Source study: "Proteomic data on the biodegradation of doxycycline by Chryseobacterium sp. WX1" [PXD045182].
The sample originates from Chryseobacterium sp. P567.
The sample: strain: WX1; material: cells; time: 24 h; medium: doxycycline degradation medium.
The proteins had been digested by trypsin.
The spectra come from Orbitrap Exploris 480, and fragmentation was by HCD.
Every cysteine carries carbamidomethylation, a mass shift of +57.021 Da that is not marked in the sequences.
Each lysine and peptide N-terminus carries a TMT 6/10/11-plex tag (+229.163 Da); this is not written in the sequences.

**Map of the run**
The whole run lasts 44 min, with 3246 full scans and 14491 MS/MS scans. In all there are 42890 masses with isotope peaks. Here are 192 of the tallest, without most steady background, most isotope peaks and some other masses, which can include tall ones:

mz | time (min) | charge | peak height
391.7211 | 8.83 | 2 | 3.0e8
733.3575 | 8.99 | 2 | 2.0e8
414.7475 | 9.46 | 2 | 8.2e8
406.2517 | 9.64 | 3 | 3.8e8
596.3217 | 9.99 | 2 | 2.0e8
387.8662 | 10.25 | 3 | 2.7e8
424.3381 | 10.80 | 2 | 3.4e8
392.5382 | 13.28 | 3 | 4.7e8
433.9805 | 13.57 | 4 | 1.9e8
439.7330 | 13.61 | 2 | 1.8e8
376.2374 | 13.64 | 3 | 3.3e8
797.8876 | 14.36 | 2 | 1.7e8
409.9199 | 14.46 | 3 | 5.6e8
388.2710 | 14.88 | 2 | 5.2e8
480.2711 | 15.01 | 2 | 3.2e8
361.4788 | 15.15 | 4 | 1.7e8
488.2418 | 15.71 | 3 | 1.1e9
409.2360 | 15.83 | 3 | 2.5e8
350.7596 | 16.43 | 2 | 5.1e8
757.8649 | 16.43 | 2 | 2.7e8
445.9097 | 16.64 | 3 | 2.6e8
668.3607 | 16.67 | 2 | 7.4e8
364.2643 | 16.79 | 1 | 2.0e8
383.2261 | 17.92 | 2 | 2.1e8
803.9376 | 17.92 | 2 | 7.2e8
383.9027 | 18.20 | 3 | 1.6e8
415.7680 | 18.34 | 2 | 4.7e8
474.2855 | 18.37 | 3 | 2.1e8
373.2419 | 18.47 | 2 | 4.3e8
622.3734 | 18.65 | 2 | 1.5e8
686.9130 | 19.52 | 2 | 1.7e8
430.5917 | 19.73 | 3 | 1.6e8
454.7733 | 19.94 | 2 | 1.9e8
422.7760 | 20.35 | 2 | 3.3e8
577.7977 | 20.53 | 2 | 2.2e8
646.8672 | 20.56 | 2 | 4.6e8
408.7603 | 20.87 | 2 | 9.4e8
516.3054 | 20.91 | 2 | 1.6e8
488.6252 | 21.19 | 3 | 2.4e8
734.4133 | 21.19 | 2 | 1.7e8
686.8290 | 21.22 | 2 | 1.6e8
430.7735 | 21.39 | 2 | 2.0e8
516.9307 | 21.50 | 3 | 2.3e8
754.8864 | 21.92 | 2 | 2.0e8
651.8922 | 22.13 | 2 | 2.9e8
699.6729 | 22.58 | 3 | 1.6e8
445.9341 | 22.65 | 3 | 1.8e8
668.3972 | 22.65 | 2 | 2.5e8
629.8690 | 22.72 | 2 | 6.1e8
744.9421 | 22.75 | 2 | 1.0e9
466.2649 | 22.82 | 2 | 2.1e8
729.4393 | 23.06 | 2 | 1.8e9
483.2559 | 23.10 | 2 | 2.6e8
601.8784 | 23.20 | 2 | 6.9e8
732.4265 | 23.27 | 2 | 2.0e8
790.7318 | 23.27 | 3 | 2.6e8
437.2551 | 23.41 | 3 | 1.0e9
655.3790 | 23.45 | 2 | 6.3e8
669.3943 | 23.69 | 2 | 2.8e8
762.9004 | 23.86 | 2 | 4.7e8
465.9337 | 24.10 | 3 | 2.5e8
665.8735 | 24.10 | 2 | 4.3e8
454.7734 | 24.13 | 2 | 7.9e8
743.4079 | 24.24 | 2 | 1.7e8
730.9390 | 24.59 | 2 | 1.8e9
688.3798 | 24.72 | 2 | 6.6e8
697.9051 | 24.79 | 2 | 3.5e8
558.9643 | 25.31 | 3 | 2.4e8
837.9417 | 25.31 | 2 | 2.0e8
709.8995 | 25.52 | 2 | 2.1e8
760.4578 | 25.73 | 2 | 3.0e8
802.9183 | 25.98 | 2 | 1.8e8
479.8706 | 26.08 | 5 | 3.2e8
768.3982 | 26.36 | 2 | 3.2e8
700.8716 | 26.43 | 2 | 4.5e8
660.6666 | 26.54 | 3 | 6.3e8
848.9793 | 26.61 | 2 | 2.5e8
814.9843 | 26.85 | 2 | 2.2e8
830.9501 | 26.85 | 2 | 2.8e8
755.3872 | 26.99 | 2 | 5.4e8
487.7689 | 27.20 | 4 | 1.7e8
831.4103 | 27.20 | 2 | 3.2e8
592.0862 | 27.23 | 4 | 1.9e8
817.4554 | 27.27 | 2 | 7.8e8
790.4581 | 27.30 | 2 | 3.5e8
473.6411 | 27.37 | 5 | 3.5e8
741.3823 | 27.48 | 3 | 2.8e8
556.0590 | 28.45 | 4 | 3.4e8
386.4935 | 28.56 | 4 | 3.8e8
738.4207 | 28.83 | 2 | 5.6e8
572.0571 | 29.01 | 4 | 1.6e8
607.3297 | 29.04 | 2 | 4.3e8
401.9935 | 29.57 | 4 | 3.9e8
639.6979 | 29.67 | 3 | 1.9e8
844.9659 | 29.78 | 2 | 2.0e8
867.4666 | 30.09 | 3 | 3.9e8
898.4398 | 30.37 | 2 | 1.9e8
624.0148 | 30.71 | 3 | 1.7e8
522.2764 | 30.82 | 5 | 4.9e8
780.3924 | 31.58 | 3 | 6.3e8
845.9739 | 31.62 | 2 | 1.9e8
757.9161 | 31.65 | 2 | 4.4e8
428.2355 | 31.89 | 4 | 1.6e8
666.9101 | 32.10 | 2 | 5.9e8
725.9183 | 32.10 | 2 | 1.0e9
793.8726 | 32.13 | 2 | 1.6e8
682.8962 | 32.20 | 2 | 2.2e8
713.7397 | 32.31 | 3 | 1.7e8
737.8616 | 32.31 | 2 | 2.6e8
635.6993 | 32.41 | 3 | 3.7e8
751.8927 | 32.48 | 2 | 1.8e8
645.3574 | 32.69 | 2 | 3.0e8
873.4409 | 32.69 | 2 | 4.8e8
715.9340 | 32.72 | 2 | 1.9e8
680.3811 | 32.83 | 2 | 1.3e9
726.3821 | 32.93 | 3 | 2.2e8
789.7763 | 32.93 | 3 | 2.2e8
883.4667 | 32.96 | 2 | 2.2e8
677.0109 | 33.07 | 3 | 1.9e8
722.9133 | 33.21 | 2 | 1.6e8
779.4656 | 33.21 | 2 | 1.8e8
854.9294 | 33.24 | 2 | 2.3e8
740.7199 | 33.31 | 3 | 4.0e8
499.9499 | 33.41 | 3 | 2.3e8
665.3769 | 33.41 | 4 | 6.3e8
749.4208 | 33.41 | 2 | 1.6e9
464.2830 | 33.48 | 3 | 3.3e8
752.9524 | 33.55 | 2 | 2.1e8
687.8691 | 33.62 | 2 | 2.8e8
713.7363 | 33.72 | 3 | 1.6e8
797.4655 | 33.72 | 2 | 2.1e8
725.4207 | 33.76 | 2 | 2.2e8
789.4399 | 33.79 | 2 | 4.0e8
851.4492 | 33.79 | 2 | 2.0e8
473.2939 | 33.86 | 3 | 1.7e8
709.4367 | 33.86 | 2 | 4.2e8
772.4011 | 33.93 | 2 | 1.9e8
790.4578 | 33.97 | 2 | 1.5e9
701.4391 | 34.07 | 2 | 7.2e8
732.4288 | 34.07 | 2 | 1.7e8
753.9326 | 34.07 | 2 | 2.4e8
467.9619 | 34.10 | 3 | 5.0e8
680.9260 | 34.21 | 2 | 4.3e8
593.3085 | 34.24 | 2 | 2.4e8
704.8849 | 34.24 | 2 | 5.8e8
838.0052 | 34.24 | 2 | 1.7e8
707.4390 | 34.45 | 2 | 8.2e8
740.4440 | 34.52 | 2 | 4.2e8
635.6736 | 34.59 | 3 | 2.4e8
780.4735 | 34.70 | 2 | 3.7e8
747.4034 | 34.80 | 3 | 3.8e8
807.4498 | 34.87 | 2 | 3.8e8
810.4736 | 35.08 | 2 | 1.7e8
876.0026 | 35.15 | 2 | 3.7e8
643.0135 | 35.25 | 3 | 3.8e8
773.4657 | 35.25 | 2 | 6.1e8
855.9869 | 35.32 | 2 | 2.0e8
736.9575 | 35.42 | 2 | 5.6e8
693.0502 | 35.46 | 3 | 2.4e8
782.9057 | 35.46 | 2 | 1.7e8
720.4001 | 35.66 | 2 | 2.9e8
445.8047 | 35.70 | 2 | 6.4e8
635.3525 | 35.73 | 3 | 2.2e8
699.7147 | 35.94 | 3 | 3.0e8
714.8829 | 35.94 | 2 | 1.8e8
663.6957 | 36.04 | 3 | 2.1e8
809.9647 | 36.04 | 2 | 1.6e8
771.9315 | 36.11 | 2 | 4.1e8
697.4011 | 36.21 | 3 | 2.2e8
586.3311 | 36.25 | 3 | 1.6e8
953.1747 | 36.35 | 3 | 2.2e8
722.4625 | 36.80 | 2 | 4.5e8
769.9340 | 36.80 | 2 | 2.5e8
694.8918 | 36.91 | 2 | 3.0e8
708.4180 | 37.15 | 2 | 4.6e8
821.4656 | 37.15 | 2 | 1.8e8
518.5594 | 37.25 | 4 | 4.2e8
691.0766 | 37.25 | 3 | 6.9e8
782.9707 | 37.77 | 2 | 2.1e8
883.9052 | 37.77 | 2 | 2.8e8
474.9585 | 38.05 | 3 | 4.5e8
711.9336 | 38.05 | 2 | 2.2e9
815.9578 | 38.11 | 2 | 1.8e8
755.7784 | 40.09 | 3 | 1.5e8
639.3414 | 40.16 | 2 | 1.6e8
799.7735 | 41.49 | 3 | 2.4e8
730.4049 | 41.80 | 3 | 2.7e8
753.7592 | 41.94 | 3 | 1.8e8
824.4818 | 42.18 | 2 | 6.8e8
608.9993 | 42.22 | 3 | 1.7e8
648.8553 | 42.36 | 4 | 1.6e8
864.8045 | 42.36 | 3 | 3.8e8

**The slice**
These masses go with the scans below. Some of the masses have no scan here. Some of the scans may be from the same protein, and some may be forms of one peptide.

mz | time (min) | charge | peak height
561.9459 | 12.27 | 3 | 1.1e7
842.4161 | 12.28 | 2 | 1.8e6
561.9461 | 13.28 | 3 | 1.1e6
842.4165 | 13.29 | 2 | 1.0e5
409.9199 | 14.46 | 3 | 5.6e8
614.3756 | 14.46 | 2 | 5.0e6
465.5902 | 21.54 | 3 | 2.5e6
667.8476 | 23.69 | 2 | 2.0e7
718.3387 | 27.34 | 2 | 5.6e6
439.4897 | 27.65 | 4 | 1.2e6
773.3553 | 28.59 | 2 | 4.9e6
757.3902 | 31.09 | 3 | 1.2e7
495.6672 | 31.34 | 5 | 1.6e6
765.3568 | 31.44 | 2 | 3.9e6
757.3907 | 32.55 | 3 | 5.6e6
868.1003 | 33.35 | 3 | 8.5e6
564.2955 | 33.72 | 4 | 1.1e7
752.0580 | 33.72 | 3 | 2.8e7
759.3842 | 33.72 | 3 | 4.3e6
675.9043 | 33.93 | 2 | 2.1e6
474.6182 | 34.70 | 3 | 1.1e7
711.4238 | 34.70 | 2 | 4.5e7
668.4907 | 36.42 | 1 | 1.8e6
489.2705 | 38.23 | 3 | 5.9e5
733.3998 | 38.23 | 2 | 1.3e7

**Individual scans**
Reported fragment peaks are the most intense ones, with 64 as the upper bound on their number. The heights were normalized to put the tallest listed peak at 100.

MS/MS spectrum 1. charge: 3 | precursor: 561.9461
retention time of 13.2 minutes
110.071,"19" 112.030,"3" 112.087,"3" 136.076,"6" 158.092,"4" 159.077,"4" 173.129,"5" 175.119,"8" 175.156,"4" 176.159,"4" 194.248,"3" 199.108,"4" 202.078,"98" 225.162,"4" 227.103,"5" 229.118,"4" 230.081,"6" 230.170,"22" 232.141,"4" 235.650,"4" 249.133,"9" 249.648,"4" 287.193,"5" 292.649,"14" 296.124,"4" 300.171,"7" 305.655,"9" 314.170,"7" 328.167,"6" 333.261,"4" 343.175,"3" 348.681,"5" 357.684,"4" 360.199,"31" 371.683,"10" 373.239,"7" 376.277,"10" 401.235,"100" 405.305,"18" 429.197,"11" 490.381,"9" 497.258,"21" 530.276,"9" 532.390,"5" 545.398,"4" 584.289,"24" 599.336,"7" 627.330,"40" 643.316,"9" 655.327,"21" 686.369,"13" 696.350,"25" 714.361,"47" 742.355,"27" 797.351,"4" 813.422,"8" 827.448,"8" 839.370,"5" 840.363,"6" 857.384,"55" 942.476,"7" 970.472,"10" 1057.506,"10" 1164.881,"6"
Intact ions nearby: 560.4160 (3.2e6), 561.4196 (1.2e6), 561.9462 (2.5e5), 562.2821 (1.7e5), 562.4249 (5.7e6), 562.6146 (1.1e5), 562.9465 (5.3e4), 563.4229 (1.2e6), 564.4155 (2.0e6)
Assignment: GNPESLN(+0.98)SASHGAGR
Conf.: 0.99
Other possibilities: nothing close
Protein: 3'-phosphate/5'-hydroxy nucleic acid ligase (EU348_13455, A0A411DPA7, Chryseobacterium indologenes)
Peak identities:
175.119 → y1
232.141 → y2
360.199 → y4
497.258 → y5
249.133 → y5++
584.289 → y6
292.649 → y6++
655.327 → y7
328.167 → y7++
742.355 → y8
371.683 → y8++
857.384 → y9
429.197 → y9++
970.472 → y10
1057.506 → y11
287.193 → b1
401.235 → b2
627.330 → b4
714.361 → b5
827.448 → b6
942.476 → b7
158.092 → y1-NH3
343.175 → y4-NH3
839.370 → y9-H2O
840.363 → y9-NH3
696.350 → b5-H2O
373.239 → a2
599.336 → a4
686.369 → a5
159.077 → internal-SA
199.108 → internal-PE-CO
227.103 → internal-PE
229.118 → internal-LN(+0.98)
110.071 → Imm-H
112.087 → Imm-R-NH3
230.170 → tag ion

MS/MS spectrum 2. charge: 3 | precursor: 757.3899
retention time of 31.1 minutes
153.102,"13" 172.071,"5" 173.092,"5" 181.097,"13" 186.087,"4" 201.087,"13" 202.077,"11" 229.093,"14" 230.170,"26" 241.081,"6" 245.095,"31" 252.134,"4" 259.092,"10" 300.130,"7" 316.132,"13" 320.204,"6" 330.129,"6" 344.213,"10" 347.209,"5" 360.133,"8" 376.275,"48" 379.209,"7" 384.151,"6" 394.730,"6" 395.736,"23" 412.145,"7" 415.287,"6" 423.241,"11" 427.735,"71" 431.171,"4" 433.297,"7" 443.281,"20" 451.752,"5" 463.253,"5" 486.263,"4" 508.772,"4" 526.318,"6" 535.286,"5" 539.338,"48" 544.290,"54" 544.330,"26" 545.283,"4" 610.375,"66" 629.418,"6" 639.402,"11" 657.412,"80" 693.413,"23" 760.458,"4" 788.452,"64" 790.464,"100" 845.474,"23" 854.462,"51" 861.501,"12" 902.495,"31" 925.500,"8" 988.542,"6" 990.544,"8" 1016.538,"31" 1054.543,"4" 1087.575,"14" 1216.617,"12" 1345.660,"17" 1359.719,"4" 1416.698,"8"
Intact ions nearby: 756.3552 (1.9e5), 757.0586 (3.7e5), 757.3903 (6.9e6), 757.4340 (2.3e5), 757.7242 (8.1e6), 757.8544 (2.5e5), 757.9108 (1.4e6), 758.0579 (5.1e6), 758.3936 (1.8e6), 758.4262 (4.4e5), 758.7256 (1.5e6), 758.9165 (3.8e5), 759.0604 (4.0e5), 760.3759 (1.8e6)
Assignment: NVTLMGGNAEEAPM(+15.99)AYK
Conf.: 0.99
Other possibilities: nothing close
Protein: a variant or close relative of 3'-phosphate/5'-hydroxy nucleic acid ligase (EU348_13455, A0A411DPA7, Chryseobacterium indologenes)
Peak identities:
376.275 → y1
539.338 → y2
610.375 → y3
379.209 → y4++
854.462 → y5
427.735 → y5++
925.500 → y6
463.253 → y6++
1054.543 → y7
344.213 → b1
443.281 → b2
544.330 → b3
657.412 → b4
788.452 → b5
845.474 → b6
902.495 → b7
1016.538 → b8
1087.575 → b9
1216.617 → b10
1345.660 → b11
1416.698 → b12
693.413 → y4-CH4SO
347.209 → y4-CH4SO++
790.464 → y5-CH4SO
395.736 → y5-CH4SO++
861.501 → y6-CH4SO
990.544 → y7-CH4SO
526.318 → b3-H2O
639.402 → b4-H2O
415.287 → a2
629.418 → a4
760.458 → a5
988.542 → a8
172.071 → internal-GN
173.092 → internal-AE-CO
186.087 → internal-NA
201.087 → internal-AE
229.093 → internal-GGN
241.081 → internal-EE-H2O
245.095 → internal-PM(+15.99)
259.092 → internal-EE
300.130 → internal-GGNA
316.132 → internal-APM(+15.99)
330.129 → internal-AEE
360.133 → internal-MGGN
230.170 → tag ion

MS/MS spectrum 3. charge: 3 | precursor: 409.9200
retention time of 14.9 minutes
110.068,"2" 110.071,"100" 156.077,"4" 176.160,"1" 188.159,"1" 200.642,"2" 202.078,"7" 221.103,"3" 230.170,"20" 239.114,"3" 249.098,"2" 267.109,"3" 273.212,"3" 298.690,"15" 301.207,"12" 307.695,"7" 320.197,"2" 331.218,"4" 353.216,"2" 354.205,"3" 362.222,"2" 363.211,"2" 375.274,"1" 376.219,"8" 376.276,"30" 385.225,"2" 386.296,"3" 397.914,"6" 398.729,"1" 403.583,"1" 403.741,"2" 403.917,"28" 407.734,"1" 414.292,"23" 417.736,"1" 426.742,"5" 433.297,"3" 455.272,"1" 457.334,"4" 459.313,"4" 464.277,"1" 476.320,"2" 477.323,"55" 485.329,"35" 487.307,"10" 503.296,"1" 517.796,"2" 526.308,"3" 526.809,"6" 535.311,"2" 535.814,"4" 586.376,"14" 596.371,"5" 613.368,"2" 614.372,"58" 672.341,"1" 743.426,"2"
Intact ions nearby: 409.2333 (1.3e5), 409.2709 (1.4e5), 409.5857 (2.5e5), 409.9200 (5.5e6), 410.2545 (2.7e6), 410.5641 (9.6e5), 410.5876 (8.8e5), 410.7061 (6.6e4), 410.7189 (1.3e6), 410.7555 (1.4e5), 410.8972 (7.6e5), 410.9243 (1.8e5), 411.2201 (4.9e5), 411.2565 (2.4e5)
Assignment: ALAEHTK
Conf.: 0.99
Other possibilities: nothing close
Protein: 3'-phosphate/5'-hydroxy nucleic acid ligase (EU348_13455, A0A411DPA7, Chryseobacterium indologenes)
Peak identities:
376.276 → y1
477.323 → y2
307.695 → y3++
743.426 → y4
407.734 → y5++
464.277 → y6++
301.207 → b1
414.292 → b2
485.329 → b3
614.372 → b4
376.219 → b5++
426.742 → b6++
459.313 → y2-H2O
596.371 → y3-H2O
298.690 → y3-H2O++
363.211 → y4-H2O++
398.729 → y5-H2O++
455.272 → y6-H2O++
417.736 → b6-H2O++
273.212 → a1
386.296 → a2
457.334 → a3
586.376 → a4
403.917 → p-H2O+++
221.103 → internal-HT-H2O
239.114 → internal-HT
249.098 → internal-EH-H2O
267.109 → internal-EH
110.071 → Imm-H
230.170 → tag ion

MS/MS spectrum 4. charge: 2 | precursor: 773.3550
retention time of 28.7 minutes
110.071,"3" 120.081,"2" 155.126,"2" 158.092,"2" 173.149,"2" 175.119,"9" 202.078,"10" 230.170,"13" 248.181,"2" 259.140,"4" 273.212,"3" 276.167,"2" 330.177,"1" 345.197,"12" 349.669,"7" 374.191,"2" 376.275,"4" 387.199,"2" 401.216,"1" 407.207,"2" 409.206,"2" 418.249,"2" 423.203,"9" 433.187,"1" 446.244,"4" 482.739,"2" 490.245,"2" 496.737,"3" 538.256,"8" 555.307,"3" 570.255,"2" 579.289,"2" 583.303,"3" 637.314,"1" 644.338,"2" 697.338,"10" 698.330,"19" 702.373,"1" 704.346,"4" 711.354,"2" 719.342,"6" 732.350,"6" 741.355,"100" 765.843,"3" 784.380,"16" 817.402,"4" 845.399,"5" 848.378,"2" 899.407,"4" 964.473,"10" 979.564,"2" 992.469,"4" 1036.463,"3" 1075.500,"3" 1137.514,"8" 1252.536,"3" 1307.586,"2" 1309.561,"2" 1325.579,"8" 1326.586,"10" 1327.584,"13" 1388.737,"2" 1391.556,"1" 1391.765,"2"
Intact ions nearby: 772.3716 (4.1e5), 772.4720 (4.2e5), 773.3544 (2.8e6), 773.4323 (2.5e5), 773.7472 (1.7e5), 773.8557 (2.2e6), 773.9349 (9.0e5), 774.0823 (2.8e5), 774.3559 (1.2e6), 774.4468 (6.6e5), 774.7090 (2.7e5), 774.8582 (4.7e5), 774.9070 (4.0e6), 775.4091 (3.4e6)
Assignment: DTHDFFM(+15.99)MTR
Conf.: 0.98
Other possibilities: nothing close
Protein: Hemin-degrading factor (EU348_08910, A0A411DLP5, Chryseobacterium indologenes)
Peak identities:
175.119 → y1
276.167 → y2
407.207 → y3
848.378 → y6
345.197 → b1
446.244 → b2
583.303 → b3
698.330 → b4
845.399 → b5
423.203 → b5++
992.469 → b6
496.737 → b6++
570.255 → b7++
158.092 → y1-NH3
259.140 → y2-NH3
490.245 → y4-CH4SO
637.314 → y5-CH4SO
784.380 → y6-CH4SO
899.407 → y7-CH4SO
1036.463 → y8-CH4SO
1137.514 → y9-CH4SO
1075.500 → b7-CH4SO
1252.536 → b8-H2O
1307.586 → b9-CH4SO
418.249 → a2
555.307 → a3
817.402 → a5
964.473 → a6
741.355 → p-CH4SO++
110.071 → Imm-H
120.081 → Imm-F
230.170 → tag ion

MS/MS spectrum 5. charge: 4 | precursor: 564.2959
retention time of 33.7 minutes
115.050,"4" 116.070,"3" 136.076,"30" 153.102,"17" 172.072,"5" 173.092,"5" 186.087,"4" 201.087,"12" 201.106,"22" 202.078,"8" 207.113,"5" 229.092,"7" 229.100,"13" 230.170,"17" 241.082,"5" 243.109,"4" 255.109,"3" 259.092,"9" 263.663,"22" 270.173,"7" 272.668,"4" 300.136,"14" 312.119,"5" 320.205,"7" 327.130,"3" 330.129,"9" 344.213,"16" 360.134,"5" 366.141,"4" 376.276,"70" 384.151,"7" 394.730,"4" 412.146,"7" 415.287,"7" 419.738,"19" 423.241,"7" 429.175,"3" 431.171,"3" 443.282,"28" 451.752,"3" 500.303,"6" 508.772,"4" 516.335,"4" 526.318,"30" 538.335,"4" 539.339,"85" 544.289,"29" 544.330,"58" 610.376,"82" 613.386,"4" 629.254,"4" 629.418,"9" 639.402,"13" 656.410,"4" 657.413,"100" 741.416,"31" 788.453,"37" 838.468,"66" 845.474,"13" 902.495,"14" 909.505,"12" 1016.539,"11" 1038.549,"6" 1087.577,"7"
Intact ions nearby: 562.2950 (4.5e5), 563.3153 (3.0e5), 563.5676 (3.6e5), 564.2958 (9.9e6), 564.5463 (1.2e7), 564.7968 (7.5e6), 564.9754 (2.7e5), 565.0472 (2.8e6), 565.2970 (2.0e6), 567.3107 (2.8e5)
Compared with scan 2, this peptide measures about 15.99 Da lighter. Recurring here: scan 2's b5, b6, b7, b8, b9, y1, y2 and y3. Moved by the same mass, divided by the ion's charge: scan 2's y5 to 838.468, y5++ to 419.738, y6 to 909.505, y7 to 1038.549.
Assignment: NVTLMGGNAEEAPMAYK
Conf.: 0.99
Other possibilities: nothing close
Protein: a variant or close relative of 3'-phosphate/5'-hydroxy nucleic acid ligase (EU348_13455, A0A411DPA7, Chryseobacterium indologenes)
Peak identities:
376.276 → y1
539.339 → y2
270.173 → y2++
610.376 → y3
741.416 → y4
838.468 → y5
419.738 → y5++
909.505 → y6
1038.549 → y7
344.213 → b1
443.282 → b2
544.330 → b3
657.413 → b4
788.453 → b5
845.474 → b6
902.495 → b7
1016.539 → b8
1087.577 → b9
526.318 → b3-H2O
639.402 → b4-H2O
415.287 → a2
516.335 → a3
629.418 → a4
115.050 → internal-GG
172.072 → internal-GN
173.092 → internal-AE-CO
186.087 → internal-NA
201.087 → internal-AE
201.106 → internal-PM-CO
229.092 → internal-GGN
229.100 → internal-PM
241.082 → internal-EE-H2O
243.109 → internal-GNA
259.092 → internal-EE
300.136 → internal-APM
312.119 → internal-AEE-H2O
330.129 → internal-AEE
360.134 → internal-MGGN
136.076 → Imm-Y
230.170 → tag ion

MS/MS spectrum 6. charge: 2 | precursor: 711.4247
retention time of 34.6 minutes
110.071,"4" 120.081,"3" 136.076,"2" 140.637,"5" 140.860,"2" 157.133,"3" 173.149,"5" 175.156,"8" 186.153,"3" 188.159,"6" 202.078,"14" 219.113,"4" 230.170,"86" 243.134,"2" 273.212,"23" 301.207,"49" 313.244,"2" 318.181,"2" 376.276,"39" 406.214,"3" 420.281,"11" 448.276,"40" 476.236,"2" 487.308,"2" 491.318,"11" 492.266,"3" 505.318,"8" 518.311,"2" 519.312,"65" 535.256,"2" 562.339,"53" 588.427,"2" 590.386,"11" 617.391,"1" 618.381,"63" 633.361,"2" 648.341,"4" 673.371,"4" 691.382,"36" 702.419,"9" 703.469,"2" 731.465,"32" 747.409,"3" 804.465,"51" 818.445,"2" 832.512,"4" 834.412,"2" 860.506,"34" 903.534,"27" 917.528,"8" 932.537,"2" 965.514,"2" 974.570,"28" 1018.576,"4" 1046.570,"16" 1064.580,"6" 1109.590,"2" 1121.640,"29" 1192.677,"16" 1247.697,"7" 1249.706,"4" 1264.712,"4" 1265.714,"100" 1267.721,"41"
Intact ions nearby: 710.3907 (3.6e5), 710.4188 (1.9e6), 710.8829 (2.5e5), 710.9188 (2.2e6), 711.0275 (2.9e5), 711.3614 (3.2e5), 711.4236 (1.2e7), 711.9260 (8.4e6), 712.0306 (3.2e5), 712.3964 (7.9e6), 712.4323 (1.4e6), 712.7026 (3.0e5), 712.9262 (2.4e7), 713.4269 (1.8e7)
Assignment: AFAVLEGEK
Conf.: 0.99
Other possibilities: nothing close
Protein: Hemin-degrading factor (EU348_08910, A0A411DLP5, Chryseobacterium indologenes)
Peak identities:
376.276 → y1
505.318 → y2
562.339 → y3
691.382 → y4
804.465 → y5
903.534 → y6
974.570 → y7
1121.640 → y8
301.207 → b1
448.276 → b2
519.312 → b3
618.381 → b4
731.465 → b5
860.506 → b6
917.528 → b7
1046.570 → b8
487.308 → y2-H2O
673.371 → y4-H2O
273.212 → a1
420.281 → a2
491.318 → a3
590.386 → a4
703.469 → a5
832.512 → a6
1018.576 → a8
702.419 → p-H2O++
219.113 → internal-FA
243.134 → internal-LE
318.181 → internal-FAV
120.081 → Imm-F
230.170 → tag ion

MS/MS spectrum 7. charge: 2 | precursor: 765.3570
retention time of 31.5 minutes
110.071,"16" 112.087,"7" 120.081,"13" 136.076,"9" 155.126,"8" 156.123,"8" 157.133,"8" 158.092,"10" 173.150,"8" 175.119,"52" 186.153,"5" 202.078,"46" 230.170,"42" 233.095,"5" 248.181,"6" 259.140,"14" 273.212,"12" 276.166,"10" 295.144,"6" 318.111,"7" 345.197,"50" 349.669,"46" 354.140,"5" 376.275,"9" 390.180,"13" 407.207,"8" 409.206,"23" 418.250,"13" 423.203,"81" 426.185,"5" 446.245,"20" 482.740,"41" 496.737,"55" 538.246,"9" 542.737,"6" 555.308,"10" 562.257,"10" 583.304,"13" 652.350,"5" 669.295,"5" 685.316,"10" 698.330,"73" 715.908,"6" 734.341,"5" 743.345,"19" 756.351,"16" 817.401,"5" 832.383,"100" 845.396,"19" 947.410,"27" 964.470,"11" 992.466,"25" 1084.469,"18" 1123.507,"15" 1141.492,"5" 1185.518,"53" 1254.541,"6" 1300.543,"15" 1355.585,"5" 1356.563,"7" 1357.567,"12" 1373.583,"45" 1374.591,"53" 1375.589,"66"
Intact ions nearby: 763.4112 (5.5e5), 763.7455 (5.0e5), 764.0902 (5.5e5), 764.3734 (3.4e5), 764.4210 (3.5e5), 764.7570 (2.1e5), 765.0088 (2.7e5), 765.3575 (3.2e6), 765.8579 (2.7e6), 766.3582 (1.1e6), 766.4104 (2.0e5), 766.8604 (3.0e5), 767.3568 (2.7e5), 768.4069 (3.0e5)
Against scan 4, the neutral mass is about 16.00 Da lighter. Recurring here: scan 4's b4, b5, b5++, b6, b6++, y1, y2 and y3. Moved by the same mass, divided by the ion's charge: that scan's b7++ to 562.257, y6 to 832.383.
Assignment: DTHDFFMMTR
Conf.: 0.99
Other possibilities: nothing close
Protein: Hemin-degrading factor (EU348_08910, A0A411DLP5, Chryseobacterium indologenes)
Peak identities:
175.119 → y1
276.166 → y2
407.207 → y3
538.246 → y4
685.316 → y5
832.383 → y6
947.410 → y7
1084.469 → y8
542.737 → y8++
1185.518 → y9
345.197 → b1
446.245 → b2
583.304 → b3
698.330 → b4
845.396 → b5
423.203 → b5++
992.466 → b6
496.737 → b6++
1123.507 → b7
562.257 → b7++
1254.541 → b8
1355.585 → b9
158.092 → y1-NH3
259.140 → y2-NH3
390.180 → y3-NH3
669.295 → b9-H2O++
418.250 → a2
555.308 → a3
817.401 → a5
964.470 → a6
756.351 → p-H2O++
233.095 → internal-MT
295.144 → internal-FF
354.140 → internal-THD
426.185 → internal-FFM
110.071 → Imm-H
112.087 → Imm-R-NH3
120.081 → Imm-F
230.170 → tag ion

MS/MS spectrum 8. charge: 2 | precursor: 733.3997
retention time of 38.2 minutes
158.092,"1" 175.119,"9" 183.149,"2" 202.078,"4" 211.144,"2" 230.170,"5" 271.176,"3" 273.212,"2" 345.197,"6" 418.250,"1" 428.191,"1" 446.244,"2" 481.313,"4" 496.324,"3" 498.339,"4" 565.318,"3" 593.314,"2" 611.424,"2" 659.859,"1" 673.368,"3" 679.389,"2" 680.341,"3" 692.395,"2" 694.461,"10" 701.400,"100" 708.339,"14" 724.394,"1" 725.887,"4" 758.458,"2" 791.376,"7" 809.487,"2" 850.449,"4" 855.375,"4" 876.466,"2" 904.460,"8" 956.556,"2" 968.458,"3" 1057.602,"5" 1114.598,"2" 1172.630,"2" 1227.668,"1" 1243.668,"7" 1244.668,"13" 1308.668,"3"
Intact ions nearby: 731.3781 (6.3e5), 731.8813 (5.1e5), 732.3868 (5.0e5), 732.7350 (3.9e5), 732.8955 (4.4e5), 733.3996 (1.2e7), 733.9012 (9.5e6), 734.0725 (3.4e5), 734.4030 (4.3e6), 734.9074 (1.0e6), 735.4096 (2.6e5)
Assignment: DTFDM(+15.99)IPILR
Conf.: 0.99
Other possibilities: nothing close
Protein: 3'-phosphate/5'-hydroxy nucleic acid ligase (EU348_13455, A0A411DPA7, Chryseobacterium indologenes)
Peak identities:
175.119 → y1
498.339 → y4
611.424 → y5
758.458 → y6
345.197 → b1
446.244 → b2
593.314 → b3
708.339 → b4
855.375 → b5
968.458 → b6
158.092 → y1-NH3
271.176 → y2-NH3
481.313 → y4-NH3
694.461 → y6-CH4SO
809.487 → y7-CH4SO
956.556 → y8-CH4SO
1057.602 → y9-CH4SO
791.376 → b5-CH4SO
904.460 → b6-CH4SO
1114.598 → b8-CH4SO
418.250 → a2
565.318 → a3
680.341 → a4
701.400 → p-CH4SO++
724.394 → p-H2O++
230.170 → tag ion

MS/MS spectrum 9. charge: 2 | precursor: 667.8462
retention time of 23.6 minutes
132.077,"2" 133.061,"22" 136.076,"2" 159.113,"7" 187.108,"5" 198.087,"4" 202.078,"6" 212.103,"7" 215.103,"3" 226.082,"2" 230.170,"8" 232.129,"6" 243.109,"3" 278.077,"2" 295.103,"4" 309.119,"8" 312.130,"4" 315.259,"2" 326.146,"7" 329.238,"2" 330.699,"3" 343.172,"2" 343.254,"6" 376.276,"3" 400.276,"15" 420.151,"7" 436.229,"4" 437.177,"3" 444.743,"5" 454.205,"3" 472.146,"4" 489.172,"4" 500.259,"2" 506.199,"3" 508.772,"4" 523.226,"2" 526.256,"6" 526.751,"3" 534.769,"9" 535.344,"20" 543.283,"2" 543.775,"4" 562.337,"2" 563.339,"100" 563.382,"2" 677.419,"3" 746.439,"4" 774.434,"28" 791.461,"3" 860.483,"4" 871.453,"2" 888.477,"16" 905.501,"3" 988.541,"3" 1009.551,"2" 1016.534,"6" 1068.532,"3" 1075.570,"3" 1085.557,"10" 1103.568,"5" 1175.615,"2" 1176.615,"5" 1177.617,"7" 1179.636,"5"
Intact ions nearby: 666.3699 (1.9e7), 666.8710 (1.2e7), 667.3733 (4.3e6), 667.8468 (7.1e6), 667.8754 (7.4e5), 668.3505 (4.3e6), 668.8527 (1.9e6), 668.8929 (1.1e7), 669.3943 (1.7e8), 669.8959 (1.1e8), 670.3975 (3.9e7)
Assignment: LGYPNNQSVN
Conf.: 0.99
Other possibilities: nothing close
Protein: 3'-phosphate/5'-hydroxy nucleic acid ligase (EU348_13455, A0A411DPA7, Chryseobacterium indologenes)
Peak identities:
133.061 → y1
232.129 → y2
343.254 → b1
400.276 → b2
563.339 → b3
774.434 → b5
888.477 → b6
1016.534 → b7
1103.568 → b8
215.103 → y2-NH3
871.453 → b6-NH3
1085.557 → b8-H2O
315.259 → a1
535.344 → a3
746.439 → a5
860.483 → a6
988.541 → a7
1075.570 → a8
159.113 → internal-SV-CO
187.108 → internal-SV
212.103 → internal-PN
243.109 → internal-NQ
326.146 → internal-PNN
454.205 → internal-PNNQ
136.076 → Imm-Y
230.170 → tag ion

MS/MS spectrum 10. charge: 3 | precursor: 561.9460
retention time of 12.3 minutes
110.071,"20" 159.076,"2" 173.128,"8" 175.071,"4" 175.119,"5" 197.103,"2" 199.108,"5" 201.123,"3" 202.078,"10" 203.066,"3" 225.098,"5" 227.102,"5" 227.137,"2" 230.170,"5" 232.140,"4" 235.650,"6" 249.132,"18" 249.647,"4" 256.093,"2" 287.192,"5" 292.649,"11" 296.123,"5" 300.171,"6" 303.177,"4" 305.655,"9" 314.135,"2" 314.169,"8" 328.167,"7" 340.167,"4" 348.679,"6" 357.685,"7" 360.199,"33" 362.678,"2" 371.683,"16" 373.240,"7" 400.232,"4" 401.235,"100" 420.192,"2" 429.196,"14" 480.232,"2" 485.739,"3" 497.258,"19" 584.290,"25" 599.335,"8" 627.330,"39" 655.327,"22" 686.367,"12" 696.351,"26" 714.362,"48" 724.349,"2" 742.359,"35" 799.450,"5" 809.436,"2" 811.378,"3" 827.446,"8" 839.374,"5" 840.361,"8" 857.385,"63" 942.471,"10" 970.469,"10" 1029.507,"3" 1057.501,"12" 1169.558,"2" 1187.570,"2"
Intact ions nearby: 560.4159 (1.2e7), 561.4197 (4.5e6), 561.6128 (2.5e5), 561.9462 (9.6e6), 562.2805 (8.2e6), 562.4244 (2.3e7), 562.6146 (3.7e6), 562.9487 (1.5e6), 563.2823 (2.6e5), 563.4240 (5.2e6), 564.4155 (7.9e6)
The same precursor as scan 1. The peaks in common include that scan's y7, y7++, y8, y8++, y9, y9++, y10 and y11.
Assignment: GNPESLN(+0.98)SASHGAGR
Conf.: 0.99
Other possibilities: nothing close
Protein: 3'-phosphate/5'-hydroxy nucleic acid ligase (EU348_13455, A0A411DPA7, Chryseobacterium indologenes)
Peak identities:
175.119 → y1
232.140 → y2
303.177 → y3
360.199 → y4
497.258 → y5
249.132 → y5++
584.290 → y6
292.649 → y6++
655.327 → y7
328.167 → y7++
742.359 → y8
371.683 → y8++
857.385 → y9
429.196 → y9++
970.469 → y10
485.739 → y10++
1057.501 → y11
287.192 → b1
401.235 → b2
627.330 → b4
714.362 → b5
827.446 → b6
942.471 → b7
1029.507 → b8
1187.570 → b10
480.232 → y5-NH3
724.349 → y8-H2O
362.678 → y8-H2O++
839.374 → y9-H2O
840.361 → y9-NH3
420.192 → y9-H2O++
696.351 → b5-H2O
809.436 → b6-H2O
1169.558 → b10-H2O
373.240 → a2
599.335 → a4
686.367 → a5
799.450 → a6
159.076 → internal-SA
173.128 → internal-SL-CO
175.071 → internal-N(+0.98)S-CO
197.103 → internal-SH-CO
199.108 → internal-PE-CO
201.123 → internal-SL
203.066 → internal-N(+0.98)S
225.098 → internal-SH
227.102 → internal-PE
296.123 → internal-PES-H2O
314.135 → internal-PES
110.071 → Imm-H
230.170 → tag ion

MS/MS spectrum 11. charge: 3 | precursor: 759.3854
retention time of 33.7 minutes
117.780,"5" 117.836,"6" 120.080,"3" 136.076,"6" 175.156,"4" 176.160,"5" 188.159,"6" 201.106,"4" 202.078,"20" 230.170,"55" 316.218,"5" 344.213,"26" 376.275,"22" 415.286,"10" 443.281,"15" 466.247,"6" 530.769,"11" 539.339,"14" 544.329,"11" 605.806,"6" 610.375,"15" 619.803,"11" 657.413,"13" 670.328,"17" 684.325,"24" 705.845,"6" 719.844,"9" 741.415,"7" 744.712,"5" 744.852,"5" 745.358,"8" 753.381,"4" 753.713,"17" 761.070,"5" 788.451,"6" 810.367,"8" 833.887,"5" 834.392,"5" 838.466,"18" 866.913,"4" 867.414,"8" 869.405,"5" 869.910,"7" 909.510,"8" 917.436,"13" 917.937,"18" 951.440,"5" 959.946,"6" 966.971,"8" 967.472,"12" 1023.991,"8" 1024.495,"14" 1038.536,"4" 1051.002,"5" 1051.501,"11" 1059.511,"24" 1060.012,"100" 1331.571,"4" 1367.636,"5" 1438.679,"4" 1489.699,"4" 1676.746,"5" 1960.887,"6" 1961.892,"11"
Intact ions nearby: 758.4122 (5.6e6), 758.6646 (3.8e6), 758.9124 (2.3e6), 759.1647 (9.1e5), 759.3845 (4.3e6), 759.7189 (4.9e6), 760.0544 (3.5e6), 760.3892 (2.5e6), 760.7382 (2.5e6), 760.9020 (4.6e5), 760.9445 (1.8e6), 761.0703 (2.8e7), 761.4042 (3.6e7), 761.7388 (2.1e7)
Relative to scan 5, the neutral mass is about 21.98 Da heavier. Shared peaks include that scan's b4, b5, y1, y2, y3, y4, y5 and y6.
Assignment: NVTLMGGNAEEAPMAYK plus a sodium ion in place of a proton (+21.982 Da), site not determined
Conf.: 0.90
Other possibilities: nothing close
Protein: a variant or close relative of 3'-phosphate/5'-hydroxy nucleic acid ligase (EU348_13455, A0A411DPA7, Chryseobacterium indologenes)
Peak identities:
376.275 → y1
539.339 → y2
610.375 → y3
741.415 → y4
838.466 → y5
909.510 → y6
744.852 → y12++
810.367 → y13++
866.913 → y14++
917.436 → y15++
966.971 → y16++
344.213 → b1
443.281 → b2
544.329 → b3
657.413 → b4
788.451 → b5
1367.636 → b11
1438.679 → b12
316.218 → a1
415.286 → a2
753.381 → p-H2O+++
753.713 → p-NH3+++
136.076 → Imm-Y
230.170 → tag ion
745.358 → y12++ iso1
917.937 → y15++ iso1
967.472 → y16++ iso1

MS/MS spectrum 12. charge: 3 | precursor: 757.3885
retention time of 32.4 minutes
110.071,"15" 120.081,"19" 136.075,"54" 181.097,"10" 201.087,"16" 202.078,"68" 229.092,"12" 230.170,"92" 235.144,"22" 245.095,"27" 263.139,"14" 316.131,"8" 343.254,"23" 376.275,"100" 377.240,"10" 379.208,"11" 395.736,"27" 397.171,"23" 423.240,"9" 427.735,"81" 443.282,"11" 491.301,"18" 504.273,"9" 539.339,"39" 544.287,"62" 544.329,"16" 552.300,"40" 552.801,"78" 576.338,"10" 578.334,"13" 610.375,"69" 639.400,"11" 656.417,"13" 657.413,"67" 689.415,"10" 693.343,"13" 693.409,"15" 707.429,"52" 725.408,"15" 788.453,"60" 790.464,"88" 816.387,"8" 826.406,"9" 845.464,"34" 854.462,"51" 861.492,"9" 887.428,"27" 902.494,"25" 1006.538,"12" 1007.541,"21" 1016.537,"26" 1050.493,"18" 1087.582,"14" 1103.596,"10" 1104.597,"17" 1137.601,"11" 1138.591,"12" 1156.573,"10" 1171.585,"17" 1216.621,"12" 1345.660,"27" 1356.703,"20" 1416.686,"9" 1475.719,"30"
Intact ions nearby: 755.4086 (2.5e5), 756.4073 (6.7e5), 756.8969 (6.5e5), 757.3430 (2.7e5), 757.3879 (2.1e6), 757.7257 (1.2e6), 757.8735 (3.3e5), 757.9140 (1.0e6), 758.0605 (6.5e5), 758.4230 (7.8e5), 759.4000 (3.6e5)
The same precursor as scan 2. Shared peaks include that scan's b11, b12, y1, y2, y3, y4++, y5 and y5++.
Assignment: NVTLMGGNAEEAPM(+15.99)AYK
Conf.: 0.99
Other possibilities: nothing close
Protein: a variant or close relative of 3'-phosphate/5'-hydroxy nucleic acid ligase (EU348_13455, A0A411DPA7, Chryseobacterium indologenes)
Peak identities:
376.275 → y1
539.339 → y2
610.375 → y3
379.208 → y4++
854.462 → y5
427.735 → y5++
443.282 → b2
544.329 → b3
657.413 → b4
788.453 → b5
902.494 → b7
1016.537 → b8
1087.582 → b9
1216.621 → b10
1345.660 → b11
1416.686 → b12
693.409 → y4-CH4SO
790.464 → y5-CH4SO
395.736 → y5-CH4SO++
639.400 → b4-H2O
201.087 → internal-AE
229.092 → internal-GGN
245.095 → internal-PM(+15.99)
316.131 → internal-APM(+15.99)
136.075 → Imm-Y
230.170 → tag ion

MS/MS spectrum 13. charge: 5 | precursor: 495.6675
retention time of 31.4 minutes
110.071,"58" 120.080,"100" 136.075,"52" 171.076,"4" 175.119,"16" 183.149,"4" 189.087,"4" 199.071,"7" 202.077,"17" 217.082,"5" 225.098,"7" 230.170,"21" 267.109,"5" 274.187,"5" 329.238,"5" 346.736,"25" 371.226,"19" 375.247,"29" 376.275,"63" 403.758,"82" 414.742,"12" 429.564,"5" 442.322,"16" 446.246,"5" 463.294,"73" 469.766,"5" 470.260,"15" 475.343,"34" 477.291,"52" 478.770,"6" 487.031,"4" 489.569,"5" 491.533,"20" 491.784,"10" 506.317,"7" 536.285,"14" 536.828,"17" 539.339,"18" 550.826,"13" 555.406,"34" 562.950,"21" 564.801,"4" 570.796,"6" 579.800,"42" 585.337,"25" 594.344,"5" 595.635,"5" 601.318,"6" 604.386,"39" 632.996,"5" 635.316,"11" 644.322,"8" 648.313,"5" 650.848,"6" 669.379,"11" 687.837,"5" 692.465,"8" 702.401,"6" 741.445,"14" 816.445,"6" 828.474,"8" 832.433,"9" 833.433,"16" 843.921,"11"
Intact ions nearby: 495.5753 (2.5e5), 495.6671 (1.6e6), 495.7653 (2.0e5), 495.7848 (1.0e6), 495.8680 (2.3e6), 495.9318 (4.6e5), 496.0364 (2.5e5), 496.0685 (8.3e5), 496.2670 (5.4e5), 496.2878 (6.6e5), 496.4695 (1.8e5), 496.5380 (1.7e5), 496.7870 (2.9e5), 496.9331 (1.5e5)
Assignment: VIIHGGFFSESDQSHEVK
Conf.: 0.99
Other possibilities: nothing close
Protein: Isoaspartyl peptidase (EU348_15950, A0A411DQJ3, Chryseobacterium indologenes)
Peak identities:
376.275 → y1
475.343 → y2
604.386 → y3
741.445 → y4
371.226 → y4++
828.474 → y5
414.742 → y5++
478.770 → y6++
536.285 → y7++
579.800 → y8++
644.322 → y9++
687.837 → y10++
329.238 → b1
442.322 → b2
555.406 → b3
692.465 → b4
346.736 → b4++
375.247 → b5++
403.758 → b6++
477.291 → b7++
550.826 → b8++
594.344 → b9++
469.766 → y6-H2O++
470.260 → y6-NH3++
570.796 → y8-H2O++
635.316 → y9-H2O++
585.337 → b9-H2O++
189.087 → internal-SE-CO
199.071 → internal-SE-H2O
217.082 → internal-SE
225.098 → internal-SH
267.109 → internal-HE
110.071 → Imm-H
120.080 → Imm-F
230.170 → tag ion

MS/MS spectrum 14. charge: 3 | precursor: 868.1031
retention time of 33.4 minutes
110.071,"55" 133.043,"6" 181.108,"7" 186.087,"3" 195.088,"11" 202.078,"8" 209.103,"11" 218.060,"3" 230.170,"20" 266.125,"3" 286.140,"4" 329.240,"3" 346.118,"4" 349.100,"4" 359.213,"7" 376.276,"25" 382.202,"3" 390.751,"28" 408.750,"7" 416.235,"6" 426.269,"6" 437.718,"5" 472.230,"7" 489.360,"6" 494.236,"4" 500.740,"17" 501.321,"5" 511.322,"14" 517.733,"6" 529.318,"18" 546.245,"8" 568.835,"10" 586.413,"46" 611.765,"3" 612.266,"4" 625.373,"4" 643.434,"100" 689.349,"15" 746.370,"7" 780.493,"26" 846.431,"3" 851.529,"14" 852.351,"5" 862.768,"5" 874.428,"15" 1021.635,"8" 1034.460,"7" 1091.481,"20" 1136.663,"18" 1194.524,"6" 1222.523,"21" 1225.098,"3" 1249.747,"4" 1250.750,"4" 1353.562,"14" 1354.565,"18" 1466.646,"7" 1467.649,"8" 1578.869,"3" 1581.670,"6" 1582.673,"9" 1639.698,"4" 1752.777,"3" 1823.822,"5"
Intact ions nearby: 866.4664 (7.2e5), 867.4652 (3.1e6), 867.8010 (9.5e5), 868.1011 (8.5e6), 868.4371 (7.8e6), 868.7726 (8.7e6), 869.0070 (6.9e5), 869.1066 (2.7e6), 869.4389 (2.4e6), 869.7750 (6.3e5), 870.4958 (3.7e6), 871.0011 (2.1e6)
Assignment: EGICGQCGMMIN(+0.98)GIAHGPLK
Conf.: 0.99
Other possibilities: nothing close
Protein: Succinate dehydrogenase/fumarate reductase iron-sulfur subunit (EU348_04615, A0A411DJE8, Chryseobacterium indologenes)
Peak identities:
376.276 → y1
489.360 → y2
586.413 → y3
643.434 → y4
780.493 → y5
390.751 → y5++
851.529 → y6
426.269 → y6++
1021.635 → y8
511.322 → y8++
1136.663 → y9
568.835 → y9++
1249.747 → y10
625.373 → y10++
359.213 → b1
416.235 → b2
529.318 → b3
689.349 → b4
746.370 → b5
874.428 → b6
1034.460 → b7
1091.481 → b8
1222.523 → b9
1353.562 → b10
1466.646 → b11
1581.670 → b12
501.321 → a3
846.431 → a6
1194.524 → a9
181.108 → internal-AH-CO
186.087 → internal-GQ
195.088 → internal-HG
209.103 → internal-AH
218.060 → internal-CG
266.125 → internal-AHG
286.140 → internal-IN(+0.98)G
346.118 → internal-CGQ
349.100 → internal-CGM
110.071 → Imm-H
133.043 → Imm-C(cam)
230.170 → tag ion
1250.750 → y10 iso1
1354.565 → b10 iso1
1467.649 → b11 iso1
1582.673 → b12 iso1

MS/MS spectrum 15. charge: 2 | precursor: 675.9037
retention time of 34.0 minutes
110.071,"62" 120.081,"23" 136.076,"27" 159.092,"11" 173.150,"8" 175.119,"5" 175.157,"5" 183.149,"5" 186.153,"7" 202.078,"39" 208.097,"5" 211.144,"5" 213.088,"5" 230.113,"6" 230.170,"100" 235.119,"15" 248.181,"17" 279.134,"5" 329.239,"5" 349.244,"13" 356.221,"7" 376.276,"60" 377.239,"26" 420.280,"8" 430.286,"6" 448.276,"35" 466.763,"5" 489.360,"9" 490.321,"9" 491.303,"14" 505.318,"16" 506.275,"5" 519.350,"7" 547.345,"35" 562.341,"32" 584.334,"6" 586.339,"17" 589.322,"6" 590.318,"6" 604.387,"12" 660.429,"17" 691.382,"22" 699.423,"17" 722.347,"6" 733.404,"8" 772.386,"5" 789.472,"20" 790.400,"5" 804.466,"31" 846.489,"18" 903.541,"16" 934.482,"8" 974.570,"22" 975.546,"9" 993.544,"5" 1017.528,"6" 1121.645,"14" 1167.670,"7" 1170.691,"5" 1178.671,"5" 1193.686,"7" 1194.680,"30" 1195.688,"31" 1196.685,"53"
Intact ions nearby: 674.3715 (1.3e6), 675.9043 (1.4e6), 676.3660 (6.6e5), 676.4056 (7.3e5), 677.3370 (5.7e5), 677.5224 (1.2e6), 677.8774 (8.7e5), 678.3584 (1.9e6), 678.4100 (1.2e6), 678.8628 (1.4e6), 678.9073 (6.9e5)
Compared with scan 6, the neutral mass is about 71.04 Da lighter. Recurring here: scan 6's y1, y2, y3, y4, y5, y6 and y7. Shifted by that mass: that scan's b2 to 377.239 (b1 here), b3 to 448.276 (b2 here), b4 to 547.345 (b3 here), b5 to 660.429 (b4 here), b6 to 789.472 (b5 here).
Assignment: FAVLEGEK
Conf.: 0.99
Other possibilities: nothing close
Protein: Hemin-degrading factor (EU348_08910, A0A411DLP5, Chryseobacterium indologenes)
Peak identities:
376.276 → y1
505.318 → y2
562.341 → y3
691.382 → y4
804.466 → y5
903.541 → y6
974.570 → y7
377.239 → b1
448.276 → b2
547.345 → b3
660.429 → b4
789.472 → b5
846.489 → b6
349.244 → a1
420.280 → a2
519.350 → a3
120.081 → Imm-F
230.170 → tag ion

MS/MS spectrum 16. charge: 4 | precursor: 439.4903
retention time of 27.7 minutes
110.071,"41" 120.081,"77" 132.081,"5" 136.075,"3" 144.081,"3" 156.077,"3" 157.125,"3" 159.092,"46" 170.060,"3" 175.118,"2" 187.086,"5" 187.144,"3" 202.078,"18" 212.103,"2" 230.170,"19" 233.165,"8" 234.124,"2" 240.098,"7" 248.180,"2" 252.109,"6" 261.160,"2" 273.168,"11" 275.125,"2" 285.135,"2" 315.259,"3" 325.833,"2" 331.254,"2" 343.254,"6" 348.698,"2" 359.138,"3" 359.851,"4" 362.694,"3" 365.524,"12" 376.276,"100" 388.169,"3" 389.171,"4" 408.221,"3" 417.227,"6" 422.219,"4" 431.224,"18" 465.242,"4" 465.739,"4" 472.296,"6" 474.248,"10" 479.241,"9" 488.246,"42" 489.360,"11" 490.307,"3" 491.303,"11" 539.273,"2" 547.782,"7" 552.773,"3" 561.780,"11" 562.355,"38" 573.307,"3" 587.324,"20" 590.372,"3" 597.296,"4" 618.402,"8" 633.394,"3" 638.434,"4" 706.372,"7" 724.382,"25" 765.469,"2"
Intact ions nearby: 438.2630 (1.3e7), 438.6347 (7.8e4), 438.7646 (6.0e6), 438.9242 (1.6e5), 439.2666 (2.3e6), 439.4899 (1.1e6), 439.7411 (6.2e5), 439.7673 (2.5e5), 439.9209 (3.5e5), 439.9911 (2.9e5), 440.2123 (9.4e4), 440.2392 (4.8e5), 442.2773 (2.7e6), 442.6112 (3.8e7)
Assignment: IEN(+0.98)HHNFAWK
Conf.: 0.99
Other possibilities: nothing close
Protein: 3'-phosphate/5'-hydroxy nucleic acid ligase (EU348_13455, A0A411DPA7, Chryseobacterium indologenes)
Peak identities:
376.276 → y1
562.355 → y2
633.394 → y3
343.254 → b1
472.296 → b2
587.324 → b3
724.382 → b4
362.694 → b4++
431.224 → b5++
488.246 → b6++
325.833 → b6+++
561.780 → b7++
597.296 → b8++
273.168 → y2-NH3++
706.372 → b4-H2O
422.219 → b5-H2O++
479.241 → b6-H2O++
552.773 → b7-H2O++
315.259 → a1
252.109 → internal-HN
275.125 → internal-HH
389.171 → internal-HHN
110.071 → Imm-H
120.081 → Imm-F
159.092 → Imm-W
230.170 → tag ion

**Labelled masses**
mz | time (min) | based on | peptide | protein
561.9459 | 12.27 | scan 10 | GNPESLN(+0.98)SASHGAGR | 3'-phosphate/5'-hydroxy nucleic acid ligase (A0A411DPA7)
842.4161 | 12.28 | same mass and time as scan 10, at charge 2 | GNPESLN(+0.98)SASHGAGR | 3'-phosphate/5'-hydroxy nucleic acid ligase (A0A411DPA7)
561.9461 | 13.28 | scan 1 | GNPESLN(+0.98)SASHGAGR | 3'-phosphate/5'-hydroxy nucleic acid ligase (A0A411DPA7)
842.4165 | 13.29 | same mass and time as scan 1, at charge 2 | GNPESLN(+0.98)SASHGAGR | 3'-phosphate/5'-hydroxy nucleic acid ligase (A0A411DPA7)
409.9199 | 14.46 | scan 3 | ALAEHTK | 3'-phosphate/5'-hydroxy nucleic acid ligase (A0A411DPA7)
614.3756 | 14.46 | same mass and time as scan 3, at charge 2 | ALAEHTK | 3'-phosphate/5'-hydroxy nucleic acid ligase (A0A411DPA7)
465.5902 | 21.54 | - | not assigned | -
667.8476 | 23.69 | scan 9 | LGYPNNQSVN | 3'-phosphate/5'-hydroxy nucleic acid ligase (A0A411DPA7)
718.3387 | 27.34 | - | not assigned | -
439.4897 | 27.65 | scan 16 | IEN(+0.98)HHNFAWK | 3'-phosphate/5'-hydroxy nucleic acid ligase (A0A411DPA7)
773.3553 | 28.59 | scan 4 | DTHDFFM(+15.99)MTR | Hemin-degrading factor (A0A411DLP5)
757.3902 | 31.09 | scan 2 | NVTLMGGNAEEAPM(+15.99)AYK | a variant or close relative of 3'-phosphate/5'-hydroxy nucleic acid ligase (A0A411DPA7)
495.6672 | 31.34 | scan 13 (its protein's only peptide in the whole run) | VIIHGGFFSESDQSHEVK | Isoaspartyl peptidase (A0A411DQJ3) (rests on one peptide)
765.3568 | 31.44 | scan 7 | DTHDFFMMTR | Hemin-degrading factor (A0A411DLP5)
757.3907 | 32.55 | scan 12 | NVTLMGGNAEEAPM(+15.99)AYK | a variant or close relative of 3'-phosphate/5'-hydroxy nucleic acid ligase (A0A411DPA7)
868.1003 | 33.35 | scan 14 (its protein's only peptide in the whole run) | EGICGQCGMMIN(+0.98)GIAHGPLK | Succinate dehydrogenase/fumarate reductase iron-sulfur subunit (A0A411DJE8) (rests on one peptide)
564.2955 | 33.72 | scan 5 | NVTLMGGNAEEAPMAYK | a variant or close relative of 3'-phosphate/5'-hydroxy nucleic acid ligase (A0A411DPA7)
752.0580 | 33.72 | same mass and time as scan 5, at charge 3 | NVTLMGGNAEEAPMAYK | a variant or close relative of 3'-phosphate/5'-hydroxy nucleic acid ligase (A0A411DPA7)
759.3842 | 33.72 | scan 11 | NVTLMGGNAEEAPMAYK and a sodium ion in place of a proton (+21.982 Da), position not fixed by the fragments | a variant or close relative of 3'-phosphate/5'-hydroxy nucleic acid ligase (A0A411DPA7)
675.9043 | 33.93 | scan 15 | FAVLEGEK | Hemin-degrading factor (A0A411DLP5)
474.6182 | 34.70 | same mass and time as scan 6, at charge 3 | AFAVLEGEK | Hemin-degrading factor (A0A411DLP5)
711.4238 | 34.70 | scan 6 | AFAVLEGEK | Hemin-degrading factor (A0A411DLP5)
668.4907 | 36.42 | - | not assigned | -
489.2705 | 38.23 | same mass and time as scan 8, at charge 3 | DTFDM(+15.99)IPILR | 3'-phosphate/5'-hydroxy nucleic acid ligase (A0A411DPA7)
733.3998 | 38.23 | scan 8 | DTFDM(+15.99)IPILR | 3'-phosphate/5'-hydroxy nucleic acid ligase (A0A411DPA7)

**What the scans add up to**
- Scans 1, 2, 3, 5, 8, 9, 10, 11, 12 and 16: 6 peptides of 3'-phosphate/5'-hydroxy nucleic acid ligase (EU348_13455, A0A411DPA7, Chryseobacterium indologenes) or of its close relatives.
- Scans 4, 6, 7 and 15: 3 peptides of Hemin-degrading factor (EU348_08910, A0A411DLP5, Chryseobacterium indologenes). These scans cover residues 114-122 and 196-205 of its 342 residues.